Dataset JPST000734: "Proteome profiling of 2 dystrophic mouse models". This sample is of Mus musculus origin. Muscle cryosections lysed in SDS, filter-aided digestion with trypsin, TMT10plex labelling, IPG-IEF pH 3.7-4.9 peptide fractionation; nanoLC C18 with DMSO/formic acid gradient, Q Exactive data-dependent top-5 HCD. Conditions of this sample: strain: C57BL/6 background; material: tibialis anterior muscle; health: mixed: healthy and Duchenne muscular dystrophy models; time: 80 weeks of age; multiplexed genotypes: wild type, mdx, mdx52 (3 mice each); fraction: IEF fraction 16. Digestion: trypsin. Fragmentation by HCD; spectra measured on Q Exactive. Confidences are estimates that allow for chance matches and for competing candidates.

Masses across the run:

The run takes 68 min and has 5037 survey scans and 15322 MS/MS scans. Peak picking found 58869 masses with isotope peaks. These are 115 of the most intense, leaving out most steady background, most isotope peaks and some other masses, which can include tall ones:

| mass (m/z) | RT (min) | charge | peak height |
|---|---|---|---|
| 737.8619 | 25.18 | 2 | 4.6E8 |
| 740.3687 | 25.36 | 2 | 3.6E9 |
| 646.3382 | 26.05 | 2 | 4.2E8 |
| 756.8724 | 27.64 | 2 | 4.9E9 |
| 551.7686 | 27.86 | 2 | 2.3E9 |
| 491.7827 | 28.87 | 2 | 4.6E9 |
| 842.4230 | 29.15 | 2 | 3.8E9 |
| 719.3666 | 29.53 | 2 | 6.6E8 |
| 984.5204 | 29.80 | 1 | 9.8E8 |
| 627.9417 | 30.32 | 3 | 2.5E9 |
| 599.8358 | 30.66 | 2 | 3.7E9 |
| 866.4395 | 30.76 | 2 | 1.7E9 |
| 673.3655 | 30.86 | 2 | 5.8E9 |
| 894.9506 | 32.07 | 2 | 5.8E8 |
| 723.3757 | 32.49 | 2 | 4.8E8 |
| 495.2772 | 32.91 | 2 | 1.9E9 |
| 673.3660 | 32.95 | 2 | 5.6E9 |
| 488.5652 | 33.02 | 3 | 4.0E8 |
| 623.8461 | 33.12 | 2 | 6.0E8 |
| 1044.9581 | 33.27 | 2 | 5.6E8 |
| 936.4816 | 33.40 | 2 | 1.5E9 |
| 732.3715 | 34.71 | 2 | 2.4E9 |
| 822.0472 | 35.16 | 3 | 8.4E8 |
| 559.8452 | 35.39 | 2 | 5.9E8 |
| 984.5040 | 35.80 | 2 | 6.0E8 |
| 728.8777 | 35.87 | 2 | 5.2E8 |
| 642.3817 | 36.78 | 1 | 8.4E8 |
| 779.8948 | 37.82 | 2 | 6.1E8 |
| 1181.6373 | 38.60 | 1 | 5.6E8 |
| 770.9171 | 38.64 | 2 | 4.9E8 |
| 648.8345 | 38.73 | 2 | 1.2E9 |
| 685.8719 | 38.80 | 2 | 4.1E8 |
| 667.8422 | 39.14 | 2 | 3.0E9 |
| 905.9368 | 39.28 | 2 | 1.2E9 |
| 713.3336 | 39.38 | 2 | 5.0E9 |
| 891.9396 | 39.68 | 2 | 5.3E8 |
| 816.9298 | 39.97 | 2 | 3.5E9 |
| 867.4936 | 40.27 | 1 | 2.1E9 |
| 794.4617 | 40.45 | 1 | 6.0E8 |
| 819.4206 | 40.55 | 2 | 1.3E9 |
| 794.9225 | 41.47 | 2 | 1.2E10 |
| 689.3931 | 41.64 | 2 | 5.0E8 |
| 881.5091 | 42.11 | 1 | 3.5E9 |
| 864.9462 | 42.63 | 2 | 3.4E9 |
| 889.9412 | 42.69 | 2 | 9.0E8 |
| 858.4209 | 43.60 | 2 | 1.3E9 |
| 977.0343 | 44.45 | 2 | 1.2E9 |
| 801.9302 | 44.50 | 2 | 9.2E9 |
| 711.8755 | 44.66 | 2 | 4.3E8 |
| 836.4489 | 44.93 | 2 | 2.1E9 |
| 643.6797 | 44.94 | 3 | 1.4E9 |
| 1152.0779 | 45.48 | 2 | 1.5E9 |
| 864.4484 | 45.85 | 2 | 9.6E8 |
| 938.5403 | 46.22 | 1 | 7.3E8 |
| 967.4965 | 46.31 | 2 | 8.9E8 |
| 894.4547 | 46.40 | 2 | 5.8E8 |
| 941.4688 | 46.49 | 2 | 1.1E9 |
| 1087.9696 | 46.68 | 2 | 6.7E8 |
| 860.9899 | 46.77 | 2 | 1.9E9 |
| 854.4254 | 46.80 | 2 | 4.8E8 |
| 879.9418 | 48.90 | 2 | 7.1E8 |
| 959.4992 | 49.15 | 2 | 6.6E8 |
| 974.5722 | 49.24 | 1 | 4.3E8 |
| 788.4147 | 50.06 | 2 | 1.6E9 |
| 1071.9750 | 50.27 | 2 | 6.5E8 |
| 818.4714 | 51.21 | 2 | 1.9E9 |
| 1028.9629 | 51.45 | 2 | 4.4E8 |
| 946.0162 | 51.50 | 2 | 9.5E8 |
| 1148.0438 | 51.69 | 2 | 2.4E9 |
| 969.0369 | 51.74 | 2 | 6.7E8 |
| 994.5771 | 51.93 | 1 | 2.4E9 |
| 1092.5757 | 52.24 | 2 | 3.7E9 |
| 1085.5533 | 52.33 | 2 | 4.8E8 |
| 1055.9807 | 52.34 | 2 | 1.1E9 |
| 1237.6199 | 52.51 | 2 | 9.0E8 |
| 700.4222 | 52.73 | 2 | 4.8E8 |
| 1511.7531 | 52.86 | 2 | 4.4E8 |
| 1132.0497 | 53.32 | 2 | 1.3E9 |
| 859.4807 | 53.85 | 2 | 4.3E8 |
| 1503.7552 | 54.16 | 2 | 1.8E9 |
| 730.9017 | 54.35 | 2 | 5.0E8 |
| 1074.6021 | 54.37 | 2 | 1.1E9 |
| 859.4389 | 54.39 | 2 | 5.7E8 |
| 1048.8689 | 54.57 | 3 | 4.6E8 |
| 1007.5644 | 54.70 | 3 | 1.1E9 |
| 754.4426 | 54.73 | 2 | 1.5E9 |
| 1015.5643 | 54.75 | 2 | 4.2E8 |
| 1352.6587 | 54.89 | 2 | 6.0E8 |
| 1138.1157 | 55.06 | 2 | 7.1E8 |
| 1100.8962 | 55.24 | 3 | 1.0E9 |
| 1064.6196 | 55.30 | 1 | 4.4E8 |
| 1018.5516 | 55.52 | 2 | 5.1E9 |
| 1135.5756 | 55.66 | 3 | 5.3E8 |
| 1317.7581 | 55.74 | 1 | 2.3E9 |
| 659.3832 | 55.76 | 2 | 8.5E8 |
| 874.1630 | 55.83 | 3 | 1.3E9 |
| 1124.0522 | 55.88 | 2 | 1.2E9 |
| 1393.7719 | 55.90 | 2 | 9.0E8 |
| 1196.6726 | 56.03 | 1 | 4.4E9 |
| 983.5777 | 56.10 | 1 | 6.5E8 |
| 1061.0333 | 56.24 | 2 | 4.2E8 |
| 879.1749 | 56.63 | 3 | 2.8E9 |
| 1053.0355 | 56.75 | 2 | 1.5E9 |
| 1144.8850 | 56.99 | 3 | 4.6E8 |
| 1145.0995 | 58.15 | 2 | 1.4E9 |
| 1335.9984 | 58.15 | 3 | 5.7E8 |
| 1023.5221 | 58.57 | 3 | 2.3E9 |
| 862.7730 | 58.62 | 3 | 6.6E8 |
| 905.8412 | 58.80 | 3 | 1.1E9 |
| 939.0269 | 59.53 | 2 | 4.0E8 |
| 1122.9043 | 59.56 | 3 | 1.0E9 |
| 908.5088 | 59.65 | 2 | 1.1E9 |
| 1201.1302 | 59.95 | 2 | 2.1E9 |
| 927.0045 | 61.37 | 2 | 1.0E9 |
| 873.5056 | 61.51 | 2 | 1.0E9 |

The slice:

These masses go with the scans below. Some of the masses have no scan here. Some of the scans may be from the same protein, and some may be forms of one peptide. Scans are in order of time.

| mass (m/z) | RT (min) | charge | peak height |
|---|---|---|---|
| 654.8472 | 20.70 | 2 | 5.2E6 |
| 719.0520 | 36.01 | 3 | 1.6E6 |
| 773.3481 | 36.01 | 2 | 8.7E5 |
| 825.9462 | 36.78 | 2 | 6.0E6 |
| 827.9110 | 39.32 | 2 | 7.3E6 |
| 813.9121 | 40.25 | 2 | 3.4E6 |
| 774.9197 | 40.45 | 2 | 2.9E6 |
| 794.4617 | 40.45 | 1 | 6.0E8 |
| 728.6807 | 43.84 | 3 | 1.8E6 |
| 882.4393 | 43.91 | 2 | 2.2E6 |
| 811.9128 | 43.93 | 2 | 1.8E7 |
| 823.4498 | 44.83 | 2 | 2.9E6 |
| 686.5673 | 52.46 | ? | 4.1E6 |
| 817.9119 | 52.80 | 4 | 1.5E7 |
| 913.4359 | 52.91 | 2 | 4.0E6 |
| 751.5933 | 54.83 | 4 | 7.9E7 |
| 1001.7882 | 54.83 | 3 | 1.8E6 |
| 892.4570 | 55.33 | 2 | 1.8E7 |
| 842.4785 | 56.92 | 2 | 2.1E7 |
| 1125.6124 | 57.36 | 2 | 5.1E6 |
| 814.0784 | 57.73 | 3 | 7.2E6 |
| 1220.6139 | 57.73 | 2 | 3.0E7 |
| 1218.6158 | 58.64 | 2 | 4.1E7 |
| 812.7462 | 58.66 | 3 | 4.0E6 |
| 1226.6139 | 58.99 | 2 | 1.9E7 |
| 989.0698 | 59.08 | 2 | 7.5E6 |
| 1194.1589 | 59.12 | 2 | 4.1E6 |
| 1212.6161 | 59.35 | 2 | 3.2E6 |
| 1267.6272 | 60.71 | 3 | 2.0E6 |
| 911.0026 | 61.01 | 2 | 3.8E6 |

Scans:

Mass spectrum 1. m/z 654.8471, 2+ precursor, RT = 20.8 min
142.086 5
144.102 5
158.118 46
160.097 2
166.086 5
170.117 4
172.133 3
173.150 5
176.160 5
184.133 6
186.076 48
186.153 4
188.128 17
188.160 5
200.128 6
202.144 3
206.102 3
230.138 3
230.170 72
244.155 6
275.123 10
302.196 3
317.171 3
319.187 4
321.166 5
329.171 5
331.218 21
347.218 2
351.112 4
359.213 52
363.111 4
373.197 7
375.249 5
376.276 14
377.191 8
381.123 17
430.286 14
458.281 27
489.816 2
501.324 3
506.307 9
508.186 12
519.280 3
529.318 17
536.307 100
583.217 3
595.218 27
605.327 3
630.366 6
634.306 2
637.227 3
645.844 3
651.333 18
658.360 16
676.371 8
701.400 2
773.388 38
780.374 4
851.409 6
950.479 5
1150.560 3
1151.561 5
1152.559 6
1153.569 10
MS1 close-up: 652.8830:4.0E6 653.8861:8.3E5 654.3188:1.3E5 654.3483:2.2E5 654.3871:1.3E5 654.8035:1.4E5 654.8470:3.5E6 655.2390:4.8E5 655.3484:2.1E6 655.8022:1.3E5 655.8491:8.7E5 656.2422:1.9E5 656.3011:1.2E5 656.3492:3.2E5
Explained peaks: y1 +K[TMT6plex] 376.276, y2 +C[Carbamidomethyl] 536.307, y3 +N[Deamidated] 651.333, y4 +E 780.374, y5 +A 851.409, y6 +V 950.479, b1 +[TMT6plex]-E 359.213, b2 +V 458.281, b3 +A 529.318, b4 +E 658.360, b5 +N[Deamidated] 773.388, y2-17 519.280, y3-17 634.306, a1 331.218, a2 430.286, a3 501.324, a4 630.366, precursor-18(2+) 645.844, whole tag 230.170
Candidate: [TMT6plex]-EVAEN[Deamidated]C[Carbamidomethyl]K[TMT6plex] (99%)

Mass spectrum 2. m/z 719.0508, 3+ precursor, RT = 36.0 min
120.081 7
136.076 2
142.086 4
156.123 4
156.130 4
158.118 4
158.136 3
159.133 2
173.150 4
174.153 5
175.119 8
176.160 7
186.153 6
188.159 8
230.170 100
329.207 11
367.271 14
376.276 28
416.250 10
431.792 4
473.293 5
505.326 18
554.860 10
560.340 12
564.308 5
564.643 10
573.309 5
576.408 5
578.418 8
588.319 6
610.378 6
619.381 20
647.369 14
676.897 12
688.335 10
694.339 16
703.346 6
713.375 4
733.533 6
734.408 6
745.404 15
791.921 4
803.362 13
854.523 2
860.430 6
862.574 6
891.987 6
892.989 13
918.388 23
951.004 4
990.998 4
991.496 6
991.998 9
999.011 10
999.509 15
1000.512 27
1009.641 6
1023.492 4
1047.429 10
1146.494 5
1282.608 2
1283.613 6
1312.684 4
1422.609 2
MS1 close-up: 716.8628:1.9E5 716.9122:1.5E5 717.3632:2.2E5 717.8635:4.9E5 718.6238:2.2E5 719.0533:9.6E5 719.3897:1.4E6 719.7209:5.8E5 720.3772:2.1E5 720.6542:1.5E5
Explained peaks: y1 +K[TMT6plex] 376.276, y2 +K[TMT6plex] 733.533, y2(2+) 367.271, y3 +E 862.574, y3(2+) 431.792, y4 +F 1009.641, y4(2+) 505.326, y5(2+) +V 554.860, y6(2+) +E 619.381, y7(2+) +D 676.897, y8(2+) +D 734.408, y9(2+) +D 791.921, b2 +[TMT6plex]-DK[Succinyl] 573.309, b3 +D 688.335, b4 +D 803.362, b5 +D 918.388, b6 +E 1047.429, b7 +V 1146.494, b9 +FE 1422.609, y6-18(2+) 610.378, precursor-17(3+) 713.375, immonium F 120.081, whole tag 230.170
Candidate: [TMT6plex]-DK[Succinyl]DDDEVFEK[TMT6plex]K[TMT6plex] (90%)

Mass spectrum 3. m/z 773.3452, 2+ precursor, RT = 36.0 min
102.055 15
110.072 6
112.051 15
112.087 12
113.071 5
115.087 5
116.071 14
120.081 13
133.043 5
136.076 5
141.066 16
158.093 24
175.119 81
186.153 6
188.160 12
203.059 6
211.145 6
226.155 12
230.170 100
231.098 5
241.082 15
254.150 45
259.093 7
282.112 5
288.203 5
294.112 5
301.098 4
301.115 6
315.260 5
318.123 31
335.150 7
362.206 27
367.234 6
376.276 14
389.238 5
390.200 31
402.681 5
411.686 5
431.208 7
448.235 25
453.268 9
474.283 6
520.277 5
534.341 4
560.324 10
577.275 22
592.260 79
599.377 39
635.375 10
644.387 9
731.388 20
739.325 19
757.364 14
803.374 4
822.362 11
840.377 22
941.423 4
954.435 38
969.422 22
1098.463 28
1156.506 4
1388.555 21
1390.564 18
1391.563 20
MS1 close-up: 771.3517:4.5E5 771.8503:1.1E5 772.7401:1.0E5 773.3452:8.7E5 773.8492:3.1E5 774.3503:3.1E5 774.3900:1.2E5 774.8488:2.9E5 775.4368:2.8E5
Explained peaks: y1 +R 175.119, y2 +C[Carbamidomethyl] 335.150, y3 +I 448.235, y4 +E 577.275, y7 +FTE 954.435, y9 +SD 1156.506, b1 +[TMT6plex]-C[Carbamidomethyl] 390.200, b3 +SD 592.260, b4 +F 739.325, b5 +T 840.377, b6 +E 969.422, b7 +E 1098.463, y1-17 158.093, y2-17 318.123, y3-17 431.208, b5-18 822.362, a1 362.206, a6 941.423, internal TE 231.098, internal EE-18 241.082, internal EE 259.093, immonium E 102.055, immonium R-17 112.087, immonium F 120.081, immonium C(cam) 133.043, whole tag 230.170
Candidate: [TMT6plex]-C[Carbamidomethyl]SDFTEEIC[Carbamidomethyl]R (99%)

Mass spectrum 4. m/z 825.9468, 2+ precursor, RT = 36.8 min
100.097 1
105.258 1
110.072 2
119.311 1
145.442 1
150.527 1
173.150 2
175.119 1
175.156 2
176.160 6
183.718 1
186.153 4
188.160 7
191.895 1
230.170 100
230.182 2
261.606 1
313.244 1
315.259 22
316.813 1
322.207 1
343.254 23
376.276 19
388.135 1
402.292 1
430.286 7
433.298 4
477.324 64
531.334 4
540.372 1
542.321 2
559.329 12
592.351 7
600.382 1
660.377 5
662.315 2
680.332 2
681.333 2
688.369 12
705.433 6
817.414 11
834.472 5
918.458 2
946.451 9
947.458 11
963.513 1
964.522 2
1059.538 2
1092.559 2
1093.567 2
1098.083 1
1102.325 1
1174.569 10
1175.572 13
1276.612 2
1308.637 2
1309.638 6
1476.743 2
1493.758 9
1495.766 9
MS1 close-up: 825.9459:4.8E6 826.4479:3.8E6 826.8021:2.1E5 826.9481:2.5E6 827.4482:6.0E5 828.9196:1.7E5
Explained peaks: y1 +K[TMT6plex] 376.276, y2 +T 477.324, y3 +D 592.351, y4 +L 705.433, y5 +E 834.472, y6 +E 963.513, y7 +E 1092.559, y9 +SE 1308.637, b1 +[TMT6plex]-I 343.254, b2 +S 430.286, b3 +E 559.329, b4 +E 688.369, b5 +E 817.414, b6 +E 946.451, b7 +L 1059.538, b8 +D 1174.569, a1 315.259, a2 402.292, a3 531.334, a4 660.377, a6 918.458, internal EEE 388.135, whole tag 230.170, y7 iso1 1093.567, b8 iso1 1175.572
Candidate: [TMT6plex]-ISEEEELDTK[TMT6plex] (99%)

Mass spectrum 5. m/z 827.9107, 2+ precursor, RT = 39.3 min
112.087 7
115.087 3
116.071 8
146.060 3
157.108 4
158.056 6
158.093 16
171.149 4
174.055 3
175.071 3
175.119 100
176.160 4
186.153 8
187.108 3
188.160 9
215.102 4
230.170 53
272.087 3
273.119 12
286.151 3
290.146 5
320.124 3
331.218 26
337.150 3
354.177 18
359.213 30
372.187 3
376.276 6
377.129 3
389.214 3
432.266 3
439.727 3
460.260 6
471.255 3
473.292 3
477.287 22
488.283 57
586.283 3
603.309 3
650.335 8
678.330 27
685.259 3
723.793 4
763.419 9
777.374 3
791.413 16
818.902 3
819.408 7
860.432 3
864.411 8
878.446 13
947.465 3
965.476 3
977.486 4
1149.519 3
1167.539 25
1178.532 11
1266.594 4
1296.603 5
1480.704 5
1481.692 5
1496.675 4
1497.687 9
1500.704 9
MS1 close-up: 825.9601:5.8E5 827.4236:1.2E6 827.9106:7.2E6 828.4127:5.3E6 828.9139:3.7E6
Explained peaks: y1 +R 175.119, y2 +D 290.146, y3 +V 389.214, y4 +V 488.283, y5 +D 603.309, y7 +SS 777.374, y8 +S 864.411, y9 +L 977.486, y11 +TW[Dioxidation] 1296.603, b1 +[TMT6plex]-E 359.213, b2 +T 460.260, b3 +W[Dioxidation] 678.330, b4 +L 791.413, b5 +S 878.446, b6 +S 965.476, b8 +SD 1167.539, b9 +V 1266.594, b11 +VD 1480.704, y1-18 157.108, y1-17 158.093, y2-17 273.119, y3-17 372.187, y4-17 471.255, y5-17 586.283, y10-17 1178.532, b5-18 860.432, b6-18 947.465, b8-18 1149.519, a1 331.218, a2 432.266, a3 650.335, a4 763.419, precursor-18(2+) 818.902, internal SS 175.071, internal DV-28 187.108, internal DV 215.102, internal TW[Dioxidation] 320.124, internal SSSD 377.129, immonium R-17 112.087, whole tag 230.170
Candidate: [TMT6plex]-ETW[Dioxidation]LSSSDVVDR (90%)

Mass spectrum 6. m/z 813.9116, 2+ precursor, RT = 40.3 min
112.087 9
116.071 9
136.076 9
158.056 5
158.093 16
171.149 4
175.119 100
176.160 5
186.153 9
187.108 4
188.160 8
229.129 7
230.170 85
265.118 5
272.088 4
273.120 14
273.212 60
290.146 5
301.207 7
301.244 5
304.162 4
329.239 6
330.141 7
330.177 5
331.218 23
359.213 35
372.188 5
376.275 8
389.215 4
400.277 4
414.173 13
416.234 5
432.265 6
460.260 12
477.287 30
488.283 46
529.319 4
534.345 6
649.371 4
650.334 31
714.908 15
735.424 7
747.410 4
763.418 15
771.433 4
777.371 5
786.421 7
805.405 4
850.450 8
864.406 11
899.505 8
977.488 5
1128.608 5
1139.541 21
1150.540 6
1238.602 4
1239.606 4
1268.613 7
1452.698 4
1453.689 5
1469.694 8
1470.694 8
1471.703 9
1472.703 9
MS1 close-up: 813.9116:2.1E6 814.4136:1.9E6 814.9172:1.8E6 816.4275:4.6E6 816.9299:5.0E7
Relative to scan 5, the neutral mass is about 28.00 Da lighter. Recurring here: that scan's b2, y1, y2, y3, y4, y7, y8 and y9. Shifted by that mass: scan 5's b3 to 650.334, b4 to 763.418, b5 to 850.450, b8 to 1139.541, b9 to 1238.602.
Explained peaks: y1 +R 175.119, y2 +D 290.146, y3 +V 389.215, y4 +V 488.283, y7 +SSD 777.371, y8 +S 864.406, y9 +L 977.488, y11 +TW[Trp->Kynurenin] 1268.613, b1 +[TMT6plex]-E 359.213, b2 +T 460.260, b3 +W[Trp->Kynurenin] 650.334, b4 +L 763.418, b5 +S 850.450, b8 +SSD 1139.541, b9 +V 1238.602, b11 +VD 1452.698, y1-17 158.093, y2-17 273.120, y3-17 372.188, y10-17 1150.540, a1 331.218, a2 432.265, a4 735.424, precursor-17(2+) 805.405, immonium R-17 112.087, whole tag 230.170, b9 iso1 1239.606, b11 iso1 1453.689
Candidate: [TMT6plex]-ETW[Trp->Kynurenin]LSSSDVVDR (90%)

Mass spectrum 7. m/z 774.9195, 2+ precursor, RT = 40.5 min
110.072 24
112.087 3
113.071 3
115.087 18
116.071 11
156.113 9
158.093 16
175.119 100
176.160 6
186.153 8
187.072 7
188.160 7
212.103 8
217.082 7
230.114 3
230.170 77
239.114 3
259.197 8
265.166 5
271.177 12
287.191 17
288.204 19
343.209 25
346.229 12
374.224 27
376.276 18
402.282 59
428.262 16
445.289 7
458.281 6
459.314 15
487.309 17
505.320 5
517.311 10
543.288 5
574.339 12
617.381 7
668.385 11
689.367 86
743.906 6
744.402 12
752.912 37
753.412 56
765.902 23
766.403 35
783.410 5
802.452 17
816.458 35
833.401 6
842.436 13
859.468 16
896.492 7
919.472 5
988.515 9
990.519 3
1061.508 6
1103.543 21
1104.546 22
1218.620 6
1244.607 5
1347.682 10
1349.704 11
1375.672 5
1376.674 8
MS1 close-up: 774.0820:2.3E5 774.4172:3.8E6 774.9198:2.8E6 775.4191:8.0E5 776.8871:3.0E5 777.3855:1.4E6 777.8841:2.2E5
Explained peaks: y1 +R 175.119, y2 +L 288.204, b1 +[TMT6plex]-G 287.191, b2 +S 374.224, b3 +L 487.309, b4 +S 574.339, b5 +D 689.367, b6 +L 802.452, b7 +G 859.468, b8 +E 988.515, b9 +D 1103.543, y1-17 158.093, y2-17 271.177, a1 259.197, a2 346.229, a3 459.314, immonium R-17 112.087, whole tag 230.170, b9 iso1 1104.546
Candidate: [TMT6plex]-GSLSDLGEDRLR with an M+2 precursor (90%)

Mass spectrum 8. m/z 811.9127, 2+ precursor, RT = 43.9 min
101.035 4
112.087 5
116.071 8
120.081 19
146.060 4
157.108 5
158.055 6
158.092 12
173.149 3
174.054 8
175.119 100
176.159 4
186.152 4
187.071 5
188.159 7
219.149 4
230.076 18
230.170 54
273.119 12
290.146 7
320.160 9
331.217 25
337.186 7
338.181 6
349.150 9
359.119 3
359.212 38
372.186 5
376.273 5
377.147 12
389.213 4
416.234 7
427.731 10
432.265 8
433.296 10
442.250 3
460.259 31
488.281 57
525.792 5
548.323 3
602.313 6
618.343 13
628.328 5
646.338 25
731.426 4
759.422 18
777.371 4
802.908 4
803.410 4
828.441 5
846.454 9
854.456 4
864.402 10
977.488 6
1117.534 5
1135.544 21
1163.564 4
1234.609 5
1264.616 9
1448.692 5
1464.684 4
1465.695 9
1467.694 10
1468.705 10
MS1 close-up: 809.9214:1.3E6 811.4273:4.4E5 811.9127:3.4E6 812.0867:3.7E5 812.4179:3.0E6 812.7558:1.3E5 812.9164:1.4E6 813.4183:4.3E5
Relative to scan 6, this peptide measures about 4.00 Da lighter. Recurring here: that scan's b2, y1, y2, y3, y4, y7, y8 and y9. Moved by the same mass: that scan's b3 to 646.338, b4 to 759.422, b5 to 846.454, b8 to 1135.544, b9 to 1234.609.
Explained peaks: y1 +R 175.119, y2 +D 290.146, y3 +V 389.213, y4 +V 488.281, y7 +SSD 777.371, y8 +S 864.402, y9 +L 977.488, y10 +W 1163.564, y11 +T 1264.616, b1 +[TMT6plex]-E 359.212, b2 +T 460.259, b3 +W 646.338, b4 +L 759.422, b5 +S 846.454, b8 +SSD 1135.544, b9 +V 1234.609, y1-18 157.108, y1-17 158.092, y2-17 273.119, y3-17 372.186, b2-18 442.250, b3-18 628.328, b5-18 828.441, b8-18 1117.534, a1 331.217, a2 432.265, a3 618.343, a4 731.426, precursor-18(2+) 802.908, immonium R-17 112.087, whole tag 230.170, precursor-18(2+) iso1 803.410
Candidate: [TMT6plex]-ETWLSSSDVVDR (99%)

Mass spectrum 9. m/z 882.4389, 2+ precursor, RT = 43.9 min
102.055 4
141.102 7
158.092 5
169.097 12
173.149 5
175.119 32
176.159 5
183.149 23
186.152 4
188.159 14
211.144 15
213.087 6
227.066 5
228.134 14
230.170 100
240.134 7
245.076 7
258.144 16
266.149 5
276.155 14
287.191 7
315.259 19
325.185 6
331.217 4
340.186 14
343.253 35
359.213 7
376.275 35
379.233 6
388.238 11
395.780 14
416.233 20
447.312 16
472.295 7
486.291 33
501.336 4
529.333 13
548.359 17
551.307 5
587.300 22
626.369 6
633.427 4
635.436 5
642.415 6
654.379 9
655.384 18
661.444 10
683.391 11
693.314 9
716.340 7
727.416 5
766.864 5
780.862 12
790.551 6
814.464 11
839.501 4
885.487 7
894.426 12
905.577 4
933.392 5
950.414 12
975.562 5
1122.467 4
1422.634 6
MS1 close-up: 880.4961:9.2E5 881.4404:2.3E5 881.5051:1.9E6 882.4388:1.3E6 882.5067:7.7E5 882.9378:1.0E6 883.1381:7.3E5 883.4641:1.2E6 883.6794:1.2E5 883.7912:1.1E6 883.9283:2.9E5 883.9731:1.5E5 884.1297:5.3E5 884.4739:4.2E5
Explained peaks: y1 +R 175.119, y7 693.314, y9 +QE 950.414, y11 +GD 1122.467, b1 +[TMT6plex]-L 343.253, b2 +W 529.333, b3 +L 642.415, b5 +GD 814.464, y1-17 158.092, y9-17 933.392, a1 315.259, a2 501.336, immonium E 102.055, whole tag 230.170
Candidate: [TMT6plex]-LWLGDQEGSSTADR (90%)

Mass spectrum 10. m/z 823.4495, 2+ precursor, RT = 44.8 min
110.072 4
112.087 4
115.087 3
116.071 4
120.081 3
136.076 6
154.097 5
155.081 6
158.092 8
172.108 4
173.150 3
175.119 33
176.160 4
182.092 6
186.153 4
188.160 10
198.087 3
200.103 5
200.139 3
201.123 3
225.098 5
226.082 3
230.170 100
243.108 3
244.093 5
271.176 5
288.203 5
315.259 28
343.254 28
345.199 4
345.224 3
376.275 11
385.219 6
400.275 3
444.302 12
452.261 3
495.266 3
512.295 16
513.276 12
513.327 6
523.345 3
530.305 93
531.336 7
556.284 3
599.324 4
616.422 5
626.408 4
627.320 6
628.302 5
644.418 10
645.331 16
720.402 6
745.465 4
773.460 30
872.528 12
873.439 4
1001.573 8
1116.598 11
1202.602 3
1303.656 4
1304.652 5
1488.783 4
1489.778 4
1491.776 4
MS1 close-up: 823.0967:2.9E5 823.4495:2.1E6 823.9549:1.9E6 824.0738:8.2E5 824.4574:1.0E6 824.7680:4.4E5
Explained peaks: y1 +R 175.119, y2 +L 288.203, y4 +QN 530.305, y5 +N[Deamidated] 645.331, y7 +VE 873.439, y10 +SLE 1202.602, y11 +T 1303.656, b1 +[TMT6plex]-I 343.254, b2 +T 444.302, b3 +S 531.336, b4 +L 644.418, b5 +E 773.460, b6 +V 872.528, b7 +E 1001.573, b8 +N[Deamidated] 1116.598, y1-17 158.092, y2-17 271.176, y3-17 385.219, y4-18 512.295, y4-17 513.276, y5-17 628.302, b3-18 513.327, b4-18 626.408, a1 315.259, a4 616.422, a5 745.465, internal SL 201.123, internal QN 243.108, internal N[Deamidated]Q 244.093, immonium R-17 112.087, whole tag 230.170, y11 iso1 1304.652
Candidate: [TMT6plex]-ITSLEVEN[Deamidated]QNLR (99%)

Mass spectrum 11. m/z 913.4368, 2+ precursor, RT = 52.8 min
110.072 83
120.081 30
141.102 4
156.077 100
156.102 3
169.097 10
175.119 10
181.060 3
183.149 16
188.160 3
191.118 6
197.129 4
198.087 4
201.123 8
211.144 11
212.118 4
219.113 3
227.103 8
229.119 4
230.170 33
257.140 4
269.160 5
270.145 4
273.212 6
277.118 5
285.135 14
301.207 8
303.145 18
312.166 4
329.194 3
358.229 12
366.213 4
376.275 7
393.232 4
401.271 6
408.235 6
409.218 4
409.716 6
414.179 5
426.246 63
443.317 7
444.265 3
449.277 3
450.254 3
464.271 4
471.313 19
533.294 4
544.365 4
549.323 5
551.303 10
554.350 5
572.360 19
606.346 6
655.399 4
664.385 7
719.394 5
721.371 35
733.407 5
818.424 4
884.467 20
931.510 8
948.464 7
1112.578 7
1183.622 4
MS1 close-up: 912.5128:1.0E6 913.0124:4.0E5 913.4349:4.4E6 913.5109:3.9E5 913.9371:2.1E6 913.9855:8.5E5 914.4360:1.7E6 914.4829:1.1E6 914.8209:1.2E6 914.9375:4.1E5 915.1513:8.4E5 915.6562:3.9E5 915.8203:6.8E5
Explained peaks: y1 +H 156.077, y2 +F 303.145, b1 +[TMT6plex]-A 301.207, b2 +G 358.229, b3 +L 471.313, b4 +T 572.360, b5 +M[Oxidation] 719.394, b7 +ND 948.464, y2-18 285.135, y3-18 414.179, b4-18 554.350, b5-64 655.399, b7-64 884.467, b9-64 1112.578, b10-64 1183.622, a1 273.212, a3 443.317, a4 544.365, internal AF-28 191.118, internal DI-28 201.123, internal AF 219.113, internal DI 229.119, internal FE 277.118, immonium H 110.072, immonium F 120.081, whole tag 230.170
Candidate: [TMT6plex]-AGLTM[Oxidation]NDIDAFEFH (99%)

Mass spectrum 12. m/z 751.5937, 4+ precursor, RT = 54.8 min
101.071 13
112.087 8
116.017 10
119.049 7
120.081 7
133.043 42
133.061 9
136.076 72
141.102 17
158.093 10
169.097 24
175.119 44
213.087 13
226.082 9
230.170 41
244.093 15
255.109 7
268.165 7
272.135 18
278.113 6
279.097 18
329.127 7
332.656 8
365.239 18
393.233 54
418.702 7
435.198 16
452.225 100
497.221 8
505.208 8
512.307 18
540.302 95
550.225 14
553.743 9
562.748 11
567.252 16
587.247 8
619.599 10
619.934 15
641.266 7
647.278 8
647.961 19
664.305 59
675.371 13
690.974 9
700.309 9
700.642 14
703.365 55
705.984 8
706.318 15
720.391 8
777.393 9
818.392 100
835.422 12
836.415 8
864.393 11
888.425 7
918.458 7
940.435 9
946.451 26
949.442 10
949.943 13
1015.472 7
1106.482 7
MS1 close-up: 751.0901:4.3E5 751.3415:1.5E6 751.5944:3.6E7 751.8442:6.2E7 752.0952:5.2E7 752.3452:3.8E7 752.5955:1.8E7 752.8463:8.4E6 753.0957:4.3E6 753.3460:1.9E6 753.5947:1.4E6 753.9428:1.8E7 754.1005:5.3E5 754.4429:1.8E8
Explained peaks: y1 +R 175.119, y3 +YN 452.225, y4 +D 567.252, y5 +P 664.305, y5(2+) 332.656, y6 +L 777.393, y17(2+) 949.442, b1 +[TMT6plex]-Y 393.233, b2 +F 540.302, b3 +Y 703.365, b4 +D 818.392, b5 +Q 946.451, b6 +C[Carbamidomethyl] 1106.482, y1-17 158.093, y2-17 272.135, y3-17 435.198, y4-17 550.225, y5-17 647.278, y7-17 888.425, y17-18(2+) 940.435, a1 365.239, a2 512.307, a3 675.371, a5 918.458, internal PA-28 141.102, internal PA 169.097, internal PD 213.087, internal DQ 244.093, internal PAV 268.165, internal YN 278.113, internal YD 279.097, internal C[Carbamidomethyl]PA 329.127, immonium Q 101.071, immonium R-17 112.087, immonium F 120.081, immonium C(cam) 133.043, immonium Y 136.076, whole tag 230.170, y17(2+) iso1 949.943
Candidate: [TMT6plex]-YFYDQC[Carbamidomethyl]PAVAGYGPIEQLPDYNR with a calcium ion in place of two protons (+37.947 Da) (unlocalised) (90%)

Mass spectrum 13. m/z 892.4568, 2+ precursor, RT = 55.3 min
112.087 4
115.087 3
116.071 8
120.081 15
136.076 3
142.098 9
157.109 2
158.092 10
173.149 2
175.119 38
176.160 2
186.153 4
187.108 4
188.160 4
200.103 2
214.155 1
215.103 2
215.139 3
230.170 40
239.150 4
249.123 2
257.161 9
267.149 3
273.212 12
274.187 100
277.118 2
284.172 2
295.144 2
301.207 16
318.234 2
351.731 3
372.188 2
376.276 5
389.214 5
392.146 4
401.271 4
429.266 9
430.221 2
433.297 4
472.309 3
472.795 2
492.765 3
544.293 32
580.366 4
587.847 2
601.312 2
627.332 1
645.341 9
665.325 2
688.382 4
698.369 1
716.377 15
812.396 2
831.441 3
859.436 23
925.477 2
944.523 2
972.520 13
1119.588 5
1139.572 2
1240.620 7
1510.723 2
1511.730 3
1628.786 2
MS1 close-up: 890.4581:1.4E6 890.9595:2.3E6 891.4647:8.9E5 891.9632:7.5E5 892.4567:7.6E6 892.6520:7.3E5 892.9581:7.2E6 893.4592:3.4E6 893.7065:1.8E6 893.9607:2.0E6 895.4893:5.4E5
Explained peaks: y1 +R 175.119, y2 +V 274.187, y3 +D 389.214, y5 +FE 665.325, y6 +F 812.396, y7 +L 925.477, y9 +AE[Methyl] 1139.572, y10 +T 1240.620, b1 +[TMT6plex]-A 301.207, b2 +Q 429.266, b3 +D 544.293, b4 +T 645.341, b5 +A 716.377, b6 +E[Methyl] 859.436, b7 +L 972.520, b8 +F 1119.588, b11 +FED 1510.723, y1-18 157.109, y1-17 158.092, y2-17 257.161, y3-17 372.188, b4-18 627.332, b5-18 698.369, a1 273.212, a2 401.271, a5 688.382, a6 831.441, a7 944.523, internal AE[Methyl]-28 187.108, internal AE[Methyl] 215.103, internal FE-28 249.123, internal FF-28 267.149, internal FE 277.118, internal FF 295.144, internal FED 392.146, immonium R-17 112.087, immonium F 120.081, whole tag 230.170, b11 iso1 1511.730
Candidate: [TMT6plex]-AQDTAE[Methyl]LFFEDVR (90%)

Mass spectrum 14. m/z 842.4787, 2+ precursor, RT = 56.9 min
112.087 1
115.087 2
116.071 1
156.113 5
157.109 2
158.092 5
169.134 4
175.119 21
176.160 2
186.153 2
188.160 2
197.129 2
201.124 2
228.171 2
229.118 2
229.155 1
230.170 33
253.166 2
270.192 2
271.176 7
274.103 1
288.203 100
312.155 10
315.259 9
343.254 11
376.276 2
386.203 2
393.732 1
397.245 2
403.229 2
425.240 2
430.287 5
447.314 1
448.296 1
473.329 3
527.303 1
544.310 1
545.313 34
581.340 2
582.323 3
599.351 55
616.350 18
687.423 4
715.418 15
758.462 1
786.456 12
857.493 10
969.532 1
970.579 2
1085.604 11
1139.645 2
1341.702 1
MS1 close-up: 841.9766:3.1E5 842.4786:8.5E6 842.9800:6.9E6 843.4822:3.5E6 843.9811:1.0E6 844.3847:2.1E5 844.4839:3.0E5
Explained peaks: y1 +R 175.119, y2 +L 288.203, y3 +D 403.229, y5 +PV 599.351, y9 969.532, y11 +AV 1139.645, y13 +SD 1341.702, b1 +[TMT6plex]-I 343.254, b2 +S 430.287, b3 +D 545.313, b4 +A 616.350, b5 +V 715.418, b6 +A 786.456, b7 +A 857.493, b8 +L 970.579, b9 +D 1085.604, y1-18 157.109, y1-17 158.092, y2-18 270.192, y2-17 271.176, y3-17 386.203, y5-18 581.340, y5-17 582.323, b3-18 527.303, a1 315.259, a5 687.423, a6 758.462, internal PV-28 169.134, internal PV 197.129, internal LD-28 201.124, internal LD 229.118, internal SDA 274.103, internal DPV 312.155, internal LDPV 425.240, immonium R-17 112.087, whole tag 230.170
Candidate: [TMT6plex]-ISDAVAALDPVDLR (99%)

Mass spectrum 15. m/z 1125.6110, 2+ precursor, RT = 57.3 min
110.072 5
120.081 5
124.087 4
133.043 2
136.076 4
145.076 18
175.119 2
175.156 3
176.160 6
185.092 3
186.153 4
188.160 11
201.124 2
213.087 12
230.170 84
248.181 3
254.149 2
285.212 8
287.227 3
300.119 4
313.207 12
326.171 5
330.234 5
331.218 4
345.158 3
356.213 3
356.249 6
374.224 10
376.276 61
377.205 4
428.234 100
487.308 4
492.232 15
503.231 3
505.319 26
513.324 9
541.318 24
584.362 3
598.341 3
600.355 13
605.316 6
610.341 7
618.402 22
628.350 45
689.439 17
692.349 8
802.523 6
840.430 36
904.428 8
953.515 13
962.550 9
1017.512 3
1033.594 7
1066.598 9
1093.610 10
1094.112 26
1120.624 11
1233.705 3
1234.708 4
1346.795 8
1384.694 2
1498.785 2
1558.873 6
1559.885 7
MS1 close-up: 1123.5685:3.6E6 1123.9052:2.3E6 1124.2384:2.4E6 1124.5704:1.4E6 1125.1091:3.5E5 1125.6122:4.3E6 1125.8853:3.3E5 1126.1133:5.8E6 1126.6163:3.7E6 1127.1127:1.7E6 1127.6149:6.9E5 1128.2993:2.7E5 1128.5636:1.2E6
Explained peaks: y1 +K[TMT6plex] 376.276, y2 +E 505.319, y3 +L 618.402, y4 +A 689.439, y5 +L 802.523, y6 +C[Carbamidomethyl] 962.550, y7 +A 1033.594, y8 +S 1120.624, y9 +I 1233.705, y10 +L 1346.795, y12 +PD 1558.873, b1 +[TMT6plex]-M[Oxidation] 377.205, b2 +D 492.232, b3 +L 605.316, b4 +S 692.349, b6 +PD 904.428, b7 +L 1017.512, y2-18 487.308, b2-64 428.234, b3-64 541.318, b4-64 628.350, b6-64 840.430, b7-64 953.515, b8-64 1066.598, b11-64 1384.694, precursor-64(2+) 1093.610, internal SPD 300.119, internal PDL 326.171, internal AC[Carbamidomethyl]L 345.158, immonium C(cam) 133.043, whole tag 230.170, precursor-64(2+) iso1 1094.112, y9 iso1 1234.708, y12 iso1 1559.885
Candidate: [TMT6plex]-M[Oxidation]DLSPDLISAC[Carbamidomethyl]LALEK[TMT6plex] (99%)

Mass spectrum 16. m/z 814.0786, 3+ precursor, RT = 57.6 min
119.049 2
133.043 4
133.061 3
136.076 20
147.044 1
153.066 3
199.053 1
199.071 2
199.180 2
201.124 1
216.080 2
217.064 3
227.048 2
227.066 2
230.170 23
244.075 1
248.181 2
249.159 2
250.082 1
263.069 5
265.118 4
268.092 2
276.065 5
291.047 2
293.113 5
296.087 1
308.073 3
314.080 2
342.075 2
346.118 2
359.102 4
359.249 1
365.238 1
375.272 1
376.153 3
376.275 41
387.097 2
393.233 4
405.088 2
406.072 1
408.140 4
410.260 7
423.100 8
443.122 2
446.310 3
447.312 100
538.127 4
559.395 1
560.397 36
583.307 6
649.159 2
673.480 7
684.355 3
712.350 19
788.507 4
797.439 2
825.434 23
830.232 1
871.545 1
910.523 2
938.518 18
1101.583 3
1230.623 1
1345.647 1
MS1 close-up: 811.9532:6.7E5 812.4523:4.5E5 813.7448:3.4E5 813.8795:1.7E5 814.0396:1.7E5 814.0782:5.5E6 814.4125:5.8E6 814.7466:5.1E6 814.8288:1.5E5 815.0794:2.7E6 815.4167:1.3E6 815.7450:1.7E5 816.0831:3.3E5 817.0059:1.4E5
Explained peaks: y1 +K[TMT6plex] 376.275, y2 +A 447.312, y3 +I 560.397, y4 +L 673.480, y5 +D 788.507, b1 +[TMT6plex]-Y 393.233, b2 +W[Trp->Kynurenin] 583.307, b3 +E 712.350, b4 +L 825.434, b5 +I 938.518, b6 +Y 1101.583, b7 +E 1230.623, b8 +D 1345.647, y1-17 359.249, y6-64 871.545, a1 365.238, a3 684.355, a4 797.439, a5 910.523, internal M[Oxidation]D 263.069, internal YE-28 265.118, internal DC[Carbamidomethyl] 276.065, internal YE 293.113, internal C[Carbamidomethyl]M[Oxidation] 308.073, internal M[Oxidation]DL 376.153, internal YED 408.140, internal DC[Carbamidomethyl]M[Oxidation] 423.100, internal DC[Carbamidomethyl]M[Oxidation]D 538.127, immonium C(cam) 133.043, immonium Y 136.076, whole tag 230.170
Candidate: [TMT6plex]-YW[Trp->Kynurenin]ELIYEDC[Carbamidomethyl]M[Oxidation]DLIAK[TMT6plex] (90%)

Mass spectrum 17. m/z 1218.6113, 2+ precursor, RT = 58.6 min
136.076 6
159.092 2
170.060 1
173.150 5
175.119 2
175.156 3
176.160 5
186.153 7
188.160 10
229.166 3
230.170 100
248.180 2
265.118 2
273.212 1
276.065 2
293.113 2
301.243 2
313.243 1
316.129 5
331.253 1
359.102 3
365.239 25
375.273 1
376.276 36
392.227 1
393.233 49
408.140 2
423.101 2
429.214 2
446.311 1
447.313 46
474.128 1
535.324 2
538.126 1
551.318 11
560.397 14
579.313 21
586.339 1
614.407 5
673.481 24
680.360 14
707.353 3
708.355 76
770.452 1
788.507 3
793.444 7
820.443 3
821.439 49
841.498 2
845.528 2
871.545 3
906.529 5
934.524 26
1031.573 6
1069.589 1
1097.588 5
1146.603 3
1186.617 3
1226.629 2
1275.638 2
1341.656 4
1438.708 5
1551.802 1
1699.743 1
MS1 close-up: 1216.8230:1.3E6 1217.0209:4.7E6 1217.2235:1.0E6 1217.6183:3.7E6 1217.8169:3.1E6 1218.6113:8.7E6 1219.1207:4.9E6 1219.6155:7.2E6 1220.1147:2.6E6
Relative to scan 16, this peptide measures about 4.01 Da lighter. The peaks in common include that scan's b1, y1, y2, y3, y4 and y5. Moved by the same mass: scan 16's b2 to 579.313, b3 to 708.355, b4 to 821.439, b5 to 934.524, b6 to 1097.588.
Explained peaks: y1 +K[TMT6plex] 376.276, y2 +A 447.313, y3 +I 560.397, y4 +L 673.481, y5 +D 788.507, b1 +[TMT6plex]-Y 393.233, b2 +W 579.313, b3 +E 708.355, b4 +L 821.439, b5 +I 934.524, b6 +Y 1097.588, b7 +E 1226.629, b8 +D 1341.656, y6-64 871.545, y7-64 1031.573, y8-64 1146.603, y9-64 1275.638, y10-64 1438.708, y11-64 1551.802, b11-64 1699.743, a1 365.239, a2 551.318, a3 680.360, a4 793.444, a5 906.529, a6 1069.589, precursor-64(2+) 1186.617, internal YE-28 265.118, internal DC[Carbamidomethyl] 276.065, internal YE 293.113, internal WE 316.129, internal YED 408.140, internal DC[Carbamidomethyl]M[Oxidation] 423.101, internal WEL 429.214, internal DC[Carbamidomethyl]M[Oxidation]D 538.126, immonium Y 136.076, immonium W 159.092, whole tag 230.170
Candidate: [TMT6plex]-YWELIYEDC[Carbamidomethyl]M[Oxidation]DLIAK[TMT6plex] (99%)

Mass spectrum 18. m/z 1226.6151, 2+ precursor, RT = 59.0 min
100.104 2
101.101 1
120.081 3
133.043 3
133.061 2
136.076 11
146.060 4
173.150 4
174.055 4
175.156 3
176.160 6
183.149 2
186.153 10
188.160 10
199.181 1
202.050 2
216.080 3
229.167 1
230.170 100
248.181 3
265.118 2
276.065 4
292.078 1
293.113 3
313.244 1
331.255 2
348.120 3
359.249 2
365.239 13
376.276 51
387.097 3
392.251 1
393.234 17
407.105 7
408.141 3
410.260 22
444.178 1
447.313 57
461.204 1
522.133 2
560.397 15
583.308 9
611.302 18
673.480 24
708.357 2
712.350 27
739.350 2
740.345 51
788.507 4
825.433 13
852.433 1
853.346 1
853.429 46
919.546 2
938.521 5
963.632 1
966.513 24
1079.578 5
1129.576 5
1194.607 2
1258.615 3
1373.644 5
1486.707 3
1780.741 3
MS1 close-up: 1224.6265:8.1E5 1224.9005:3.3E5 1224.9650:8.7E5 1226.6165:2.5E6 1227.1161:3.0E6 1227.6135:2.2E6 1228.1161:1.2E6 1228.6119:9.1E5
Against scan 17, this peptide measures about 16.01 Da heavier. The peaks in common include that scan's b1, y1, y2, y3, y4 and y5.
Explained peaks: y1 +K[TMT6plex] 376.276, y2 +A 447.313, y3 +I 560.397, y4 +L 673.480, y5 +D 788.507, y6 +M 919.546, y7 +C[Carbamidomethyl] 1079.578, y8 +D 1194.607, y10 +YE 1486.707, b1 +[TMT6plex]-Y 393.234, b2 +W[Dioxidation] 611.302, b3 +E 740.345, b4 +L 853.429, b5 +I 966.513, b6 +Y 1129.576, b7 +E 1258.615, b8 +D 1373.644, y1-17 359.249, a1 365.239, a2 583.308, a3 712.350, a4 825.433, a5 938.521, internal YE-28 265.118, internal DC[Carbamidomethyl] 276.065, internal C[Carbamidomethyl]M 292.078, internal YE 293.113, internal W[Dioxidation]E 348.120, internal DC[Carbamidomethyl]M 407.105, internal YED 408.141, internal W[Dioxidation]EL 461.204, internal DC[Carbamidomethyl]MD 522.133, immonium C(cam) 133.043, immonium Y 136.076, whole tag 230.170
Candidate: [TMT6plex]-YW[Dioxidation]ELIYEDC[Carbamidomethyl]MDLIAK[TMT6plex] (90%)

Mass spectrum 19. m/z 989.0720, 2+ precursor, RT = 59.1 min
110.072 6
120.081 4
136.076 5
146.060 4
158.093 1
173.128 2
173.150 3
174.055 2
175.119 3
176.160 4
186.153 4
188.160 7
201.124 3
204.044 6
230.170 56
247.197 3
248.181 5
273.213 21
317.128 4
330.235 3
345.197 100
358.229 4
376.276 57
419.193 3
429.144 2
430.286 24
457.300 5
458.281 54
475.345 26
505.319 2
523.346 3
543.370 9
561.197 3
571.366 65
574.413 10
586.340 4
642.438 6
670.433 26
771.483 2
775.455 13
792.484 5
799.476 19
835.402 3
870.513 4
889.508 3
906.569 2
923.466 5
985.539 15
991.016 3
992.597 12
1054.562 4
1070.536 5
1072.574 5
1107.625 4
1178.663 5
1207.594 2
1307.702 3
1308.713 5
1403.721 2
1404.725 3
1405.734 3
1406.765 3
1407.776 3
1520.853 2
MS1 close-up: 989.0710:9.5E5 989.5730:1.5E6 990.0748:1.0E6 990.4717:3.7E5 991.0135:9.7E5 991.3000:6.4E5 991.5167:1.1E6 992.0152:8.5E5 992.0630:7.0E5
Explained peaks: y1 +K[TMT6plex] 376.276, y2 +V 475.345, y3 +V 574.413, y4 +W[Dioxidation] 792.484, y6 +SL 992.597, y7 +D 1107.625, y8 +A 1178.663, y9 +E 1307.702, y10 +V 1406.765, b1 +[TMT6plex]-D 345.197, b2 +I 458.281, b3 +L 571.366, b4 +V 670.433, b5 +E 799.476, b6 +A 870.513, b7 +D 985.539, b8 +S 1072.574, b10 +LW[Dioxidation] 1403.721, y4-17 775.455, b8-18 1054.562, a2 430.286, a3 543.370, a4 642.438, a5 771.483, internal SL-28 173.128, internal SL 201.124, internal SLW[Dioxidation] 419.193, whole tag 230.170, y10 iso1 1407.776
Candidate: [TMT6plex]-DILVEADSLW[Dioxidation]VVK[TMT6plex] (90%)

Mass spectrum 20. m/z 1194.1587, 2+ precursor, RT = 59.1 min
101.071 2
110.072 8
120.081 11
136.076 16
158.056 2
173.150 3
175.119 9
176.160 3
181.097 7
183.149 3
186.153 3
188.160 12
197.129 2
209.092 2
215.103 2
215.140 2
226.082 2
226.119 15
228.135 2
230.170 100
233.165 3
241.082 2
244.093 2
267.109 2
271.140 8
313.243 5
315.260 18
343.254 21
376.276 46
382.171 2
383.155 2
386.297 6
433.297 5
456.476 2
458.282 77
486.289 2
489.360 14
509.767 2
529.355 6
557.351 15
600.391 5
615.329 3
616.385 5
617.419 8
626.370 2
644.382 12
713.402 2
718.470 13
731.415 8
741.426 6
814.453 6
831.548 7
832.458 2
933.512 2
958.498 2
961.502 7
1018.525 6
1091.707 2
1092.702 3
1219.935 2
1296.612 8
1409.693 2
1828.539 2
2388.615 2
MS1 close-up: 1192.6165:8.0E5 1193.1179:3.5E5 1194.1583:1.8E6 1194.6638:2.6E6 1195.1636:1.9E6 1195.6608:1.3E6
Explained peaks: y1 +K[TMT6plex] 376.276, y2 +L 489.360, y3 +Q 617.419, y4 +T 718.470, y5 +I 831.548, y7 +LF 1091.707, b1 +[TMT6plex]-I 343.254, b2 +D 458.282, b3 +V 557.351, b4 +S 644.382, b5 +S 731.415, b6 +T 832.458, b7 +E 961.502, b8 +G 1018.525, b10 +YD 1296.612, b11 +L 1409.693, y3-17 600.391, b4-18 626.370, b5-18 713.402, b6-18 814.453, a1 315.260, a3 529.355, a4 616.385, a7 933.512, internal IT-18 197.129, internal DV 215.103, internal IT 215.140, immonium Q 101.071, immonium F 120.081, immonium Y 136.076, whole tag 230.170
Candidate: [TMT6plex]-IDVSSTEGYDLFITQLK[TMT6plex] (99%)

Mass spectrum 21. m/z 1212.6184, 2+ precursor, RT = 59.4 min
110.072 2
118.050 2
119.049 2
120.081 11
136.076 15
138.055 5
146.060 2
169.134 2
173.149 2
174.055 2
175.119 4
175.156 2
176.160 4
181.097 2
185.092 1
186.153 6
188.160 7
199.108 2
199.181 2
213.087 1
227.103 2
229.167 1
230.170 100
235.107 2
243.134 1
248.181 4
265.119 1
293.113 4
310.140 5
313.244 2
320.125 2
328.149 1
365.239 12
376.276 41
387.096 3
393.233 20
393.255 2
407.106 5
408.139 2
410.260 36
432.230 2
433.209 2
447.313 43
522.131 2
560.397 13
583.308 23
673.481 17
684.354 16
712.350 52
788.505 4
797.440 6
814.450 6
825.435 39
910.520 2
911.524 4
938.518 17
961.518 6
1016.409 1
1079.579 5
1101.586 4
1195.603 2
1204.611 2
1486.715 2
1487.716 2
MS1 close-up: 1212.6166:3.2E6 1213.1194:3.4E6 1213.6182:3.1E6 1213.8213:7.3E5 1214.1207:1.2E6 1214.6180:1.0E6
Compared with scan 16, this peptide measures about 15.99 Da lighter. Shared peaks include scan 16's b4, b5, b6, y1, y2, y3, y4 and y5.
Explained peaks: y1 +K[TMT6plex] 376.276, y2 +A 447.313, y3 +I 560.397, y4 +L 673.481, y5 +D 788.505, y7 +C[Carbamidomethyl]M 1079.579, y10 +YED 1486.715, b1 +[TMT6plex]-Y 393.233, b2 +W[Trp->Kynurenin] 583.308, b3 +E 712.350, b4 +L 825.435, b5 +I 938.518, b6 +Y 1101.586, a1 365.239, a3 684.354, a4 797.440, a5 910.520, internal EL 243.134, internal YE-28 265.119, internal YE 293.113, internal W[Trp->Kynurenin]E 320.125, internal DC[Carbamidomethyl]M 407.106, internal YED 408.139, internal W[Trp->Kynurenin]EL 433.209, internal DC[Carbamidomethyl]MD 522.131, immonium Y 136.076, whole tag 230.170, y10 iso1 1487.716
Candidate: [TMT6plex]-YW[Trp->Kynurenin]ELIYEDC[Carbamidomethyl]MDLIAK[TMT6plex] (90%)

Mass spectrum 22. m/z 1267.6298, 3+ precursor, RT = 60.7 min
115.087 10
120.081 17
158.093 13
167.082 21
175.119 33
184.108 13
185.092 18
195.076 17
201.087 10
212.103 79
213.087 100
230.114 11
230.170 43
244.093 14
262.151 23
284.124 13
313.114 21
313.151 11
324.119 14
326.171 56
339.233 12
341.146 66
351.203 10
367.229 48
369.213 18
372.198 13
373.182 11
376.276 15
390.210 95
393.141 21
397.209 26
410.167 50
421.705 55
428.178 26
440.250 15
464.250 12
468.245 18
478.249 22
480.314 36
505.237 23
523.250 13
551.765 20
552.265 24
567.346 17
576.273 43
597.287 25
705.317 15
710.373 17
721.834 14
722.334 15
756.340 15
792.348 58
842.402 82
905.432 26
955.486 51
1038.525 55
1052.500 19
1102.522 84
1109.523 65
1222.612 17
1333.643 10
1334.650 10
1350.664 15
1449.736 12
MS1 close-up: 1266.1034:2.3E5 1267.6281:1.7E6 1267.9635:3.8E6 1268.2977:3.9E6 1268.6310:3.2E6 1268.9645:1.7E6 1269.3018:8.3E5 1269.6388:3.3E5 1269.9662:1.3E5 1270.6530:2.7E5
Explained peaks: y1 +R 175.119, y2 +S 262.151, y3 +Q 390.210, y4 +D 505.237, y5 +A 576.273, y6 +E 705.317, y7 +S 792.348, y8 +I 905.432, y9 +F 1052.500, y10 +G 1109.523, y11 +L 1222.612, y12 +Q 1350.664, y13 +V 1449.736, b1 +[TMT6plex]-H 367.229, b2 +L 480.314, b3 +S 567.346, b5 +C[Carbamidomethyl]D 842.402, b5(2+) 421.705, b6 +L 955.486, b6(2+) 478.249, b7 +M[Oxidation] 1102.522, b7(2+) 551.765, b10(2+) +PNE 721.834, y1-17 158.093, y3-18 372.198, y3-17 373.182, y12-17 1333.643, b7-64 1038.525, b11-18(2+) 756.340, a1 339.233, internal PN-28 184.108, internal PD-28 185.092, internal AE 201.087, internal PN 212.103, internal PD 213.087, internal NE 244.093, internal IPD 326.171, internal PNE 341.146, internal PDLA 397.209, internal PNES 428.178, internal PDLAA 468.245, internal PDLAAE 597.287, immonium F 120.081, whole tag 230.170, b7(2+) iso1 552.265, b10(2+) iso1 722.334, y12-17 iso1 1334.650
Candidate: [TMT6plex]-HLSC[Carbamidomethyl]DLM[Oxidation]PNESIPDLAAELVQLGFISEADQSR (99%)

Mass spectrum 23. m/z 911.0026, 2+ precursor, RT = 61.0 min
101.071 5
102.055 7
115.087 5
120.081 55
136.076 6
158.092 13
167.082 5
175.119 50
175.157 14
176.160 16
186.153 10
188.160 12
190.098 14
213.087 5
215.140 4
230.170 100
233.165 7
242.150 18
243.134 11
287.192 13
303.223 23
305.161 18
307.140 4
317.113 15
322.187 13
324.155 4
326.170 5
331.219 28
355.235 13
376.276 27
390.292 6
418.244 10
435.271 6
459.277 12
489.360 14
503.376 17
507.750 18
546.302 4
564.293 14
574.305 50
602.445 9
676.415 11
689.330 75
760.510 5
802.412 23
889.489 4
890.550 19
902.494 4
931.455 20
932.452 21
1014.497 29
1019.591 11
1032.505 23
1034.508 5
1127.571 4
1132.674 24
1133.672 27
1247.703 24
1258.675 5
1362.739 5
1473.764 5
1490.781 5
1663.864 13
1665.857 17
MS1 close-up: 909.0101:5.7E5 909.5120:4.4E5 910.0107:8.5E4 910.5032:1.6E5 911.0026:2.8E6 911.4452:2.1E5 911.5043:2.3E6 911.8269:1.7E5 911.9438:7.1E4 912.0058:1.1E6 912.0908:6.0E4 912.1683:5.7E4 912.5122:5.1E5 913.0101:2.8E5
Explained peaks: y1 +R 175.119, y2 +F 322.187, y3 +L 435.271, y5 +LQ 676.415, y7 +TI 890.550, y8 +E 1019.591, y9 +I 1132.674, y10 +D 1247.703, y11 +D 1362.739, y12 +Q 1490.781, b1 +[TMT6plex]-T 331.219, b2 +Q 459.277, b3 +D 574.305, b4 +D 689.330, b5 +I 802.412, b6 +E 931.455, b7 +T 1032.505, b9 +IL 1258.675, y1-17 158.092, y2-17 305.161, y3-17 418.244, y12-17 1473.764, b7-18 1014.497, b8-18 1127.571, a1 303.223, precursor-17(2+) 902.494, internal TI 215.140, internal LQ 242.150, internal IE 243.134, internal ILQ 355.235, immonium Q 101.071, immonium E 102.055, immonium F 120.081, whole tag 230.170, b6 iso1 932.452, y9 iso1 1133.672
Candidate: [TMT6plex]-TQDDIETILQLFR (99%)

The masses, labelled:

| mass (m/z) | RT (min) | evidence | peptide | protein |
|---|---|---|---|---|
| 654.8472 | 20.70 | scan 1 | [TMT6plex]-EVAEN[Deamidated]C[Carbamidomethyl]K[TMT6plex] | Idh3a |
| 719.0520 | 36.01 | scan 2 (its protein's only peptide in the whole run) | [TMT6plex]-DK[Succinyl]DDDEVFEK[TMT6plex]K[TMT6plex] | Eif4g1 (rests on one peptide) |
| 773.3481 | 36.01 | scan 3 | [TMT6plex]-C[Carbamidomethyl]SDFTEEIC[Carbamidomethyl]R | Idh3a |
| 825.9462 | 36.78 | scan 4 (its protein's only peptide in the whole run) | [TMT6plex]-ISEEEELDTK[TMT6plex] | Pea15 (rests on one peptide) |
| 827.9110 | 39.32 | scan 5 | [TMT6plex]-ETW[Dioxidation]LSSSDVVDR | Cmya5 |
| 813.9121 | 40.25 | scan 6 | [TMT6plex]-ETW[Trp->Kynurenin]LSSSDVVDR | Cmya5 |
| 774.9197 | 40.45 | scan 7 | [TMT6plex]-GSLSDLGEDRLR with an M+2 precursor | Cmya5 |
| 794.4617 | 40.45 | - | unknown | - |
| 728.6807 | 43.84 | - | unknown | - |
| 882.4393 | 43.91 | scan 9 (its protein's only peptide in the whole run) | [TMT6plex]-LWLGDQEGSSTADR | Pex5 (rests on one peptide) |
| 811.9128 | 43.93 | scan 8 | [TMT6plex]-ETWLSSSDVVDR | Cmya5 |
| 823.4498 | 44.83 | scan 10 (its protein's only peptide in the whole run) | [TMT6plex]-ITSLEVEN[Deamidated]QNLR | Eef1d (rests on one peptide) |
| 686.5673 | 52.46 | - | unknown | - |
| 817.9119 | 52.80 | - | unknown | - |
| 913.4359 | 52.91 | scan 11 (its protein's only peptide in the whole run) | [TMT6plex]-AGLTM[Oxidation]NDIDAFEFH | Hadhb (rests on one peptide) |
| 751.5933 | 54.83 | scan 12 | [TMT6plex]-YFYDQC[Carbamidomethyl]PAVAGYGPIEQLPDYNR + a calcium ion in place of two protons (+37.947 Da) (site open) | Uqcrc1 |
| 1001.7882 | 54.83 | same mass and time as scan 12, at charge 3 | [TMT6plex]-YFYDQC[Carbamidomethyl]PAVAGYGPIEQLPDYNR with a calcium ion in place of two protons (+37.947 Da); the site is not settled | Uqcrc1 |
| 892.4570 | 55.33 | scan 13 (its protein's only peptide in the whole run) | [TMT6plex]-AQDTAE[Methyl]LFFEDVR | Acadl (rests on one peptide) |
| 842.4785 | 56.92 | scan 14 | [TMT6plex]-ISDAVAALDPVDLR | Myom2 |
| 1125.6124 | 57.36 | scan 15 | [TMT6plex]-M[Oxidation]DLSPDLISAC[Carbamidomethyl]LALEK[TMT6plex] | Kank2 |
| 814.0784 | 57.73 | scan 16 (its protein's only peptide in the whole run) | [TMT6plex]-YW[Trp->Kynurenin]ELIYEDC[Carbamidomethyl]M[Oxidation]DLIAK[TMT6plex] | Cs (rests on one peptide) |
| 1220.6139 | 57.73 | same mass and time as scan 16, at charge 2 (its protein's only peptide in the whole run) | [TMT6plex]-YW[Trp->Kynurenin]ELIYEDC[Carbamidomethyl]M[Oxidation]DLIAK[TMT6plex] | Cs (rests on one peptide) |
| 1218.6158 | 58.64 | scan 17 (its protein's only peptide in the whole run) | [TMT6plex]-YWELIYEDC[Carbamidomethyl]M[Oxidation]DLIAK[TMT6plex] | Cs (rests on one peptide) |
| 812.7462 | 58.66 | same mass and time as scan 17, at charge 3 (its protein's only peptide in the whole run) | [TMT6plex]-YWELIYEDC[Carbamidomethyl]M[Oxidation]DLIAK[TMT6plex] | Cs (rests on one peptide) |
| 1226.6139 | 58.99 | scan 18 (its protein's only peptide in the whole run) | [TMT6plex]-YW[Dioxidation]ELIYEDC[Carbamidomethyl]MDLIAK[TMT6plex] | Cs (rests on one peptide) |
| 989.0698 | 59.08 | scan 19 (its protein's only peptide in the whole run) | [TMT6plex]-DILVEADSLW[Dioxidation]VVK[TMT6plex] | Stk38 (rests on one peptide) |
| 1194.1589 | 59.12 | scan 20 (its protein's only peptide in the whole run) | [TMT6plex]-IDVSSTEGYDLFITQLK[TMT6plex] | Birc6 (rests on one peptide) |
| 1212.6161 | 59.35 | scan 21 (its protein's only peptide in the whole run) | [TMT6plex]-YW[Trp->Kynurenin]ELIYEDC[Carbamidomethyl]MDLIAK[TMT6plex] | Cs (rests on one peptide) |
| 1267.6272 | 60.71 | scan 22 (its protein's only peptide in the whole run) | [TMT6plex]-HLSC[Carbamidomethyl]DLM[Oxidation]PNESIPDLAAELVQLGFISEADQSR | Nrbp1 (rests on one peptide) |
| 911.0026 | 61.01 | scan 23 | [TMT6plex]-TQDDIETILQLFR | Kank2 |

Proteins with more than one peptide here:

- Scans 1 and 3: 2 peptides of Isocitrate dehydrogenase [NAD] subunit alpha, mitochondrial (Idh3a, Q9D6R2). These scans cover residues 217-223 and 351-360 of its 366 residues.
- Scans 5, 6, 7 and 8: 2 peptides of Cardiomyopathy-associated protein 5 (Cmya5, Q70KF4). These scans cover residues 2164-2175 and 2206-2217 of its 3739 residues.
- Scans 15 and 23: 2 peptides of KN motif and ankyrin repeat domain-containing protein 2 (Kank2, Q8BX02). These scans cover residues 580-595 and 707-719 of its 843 residues.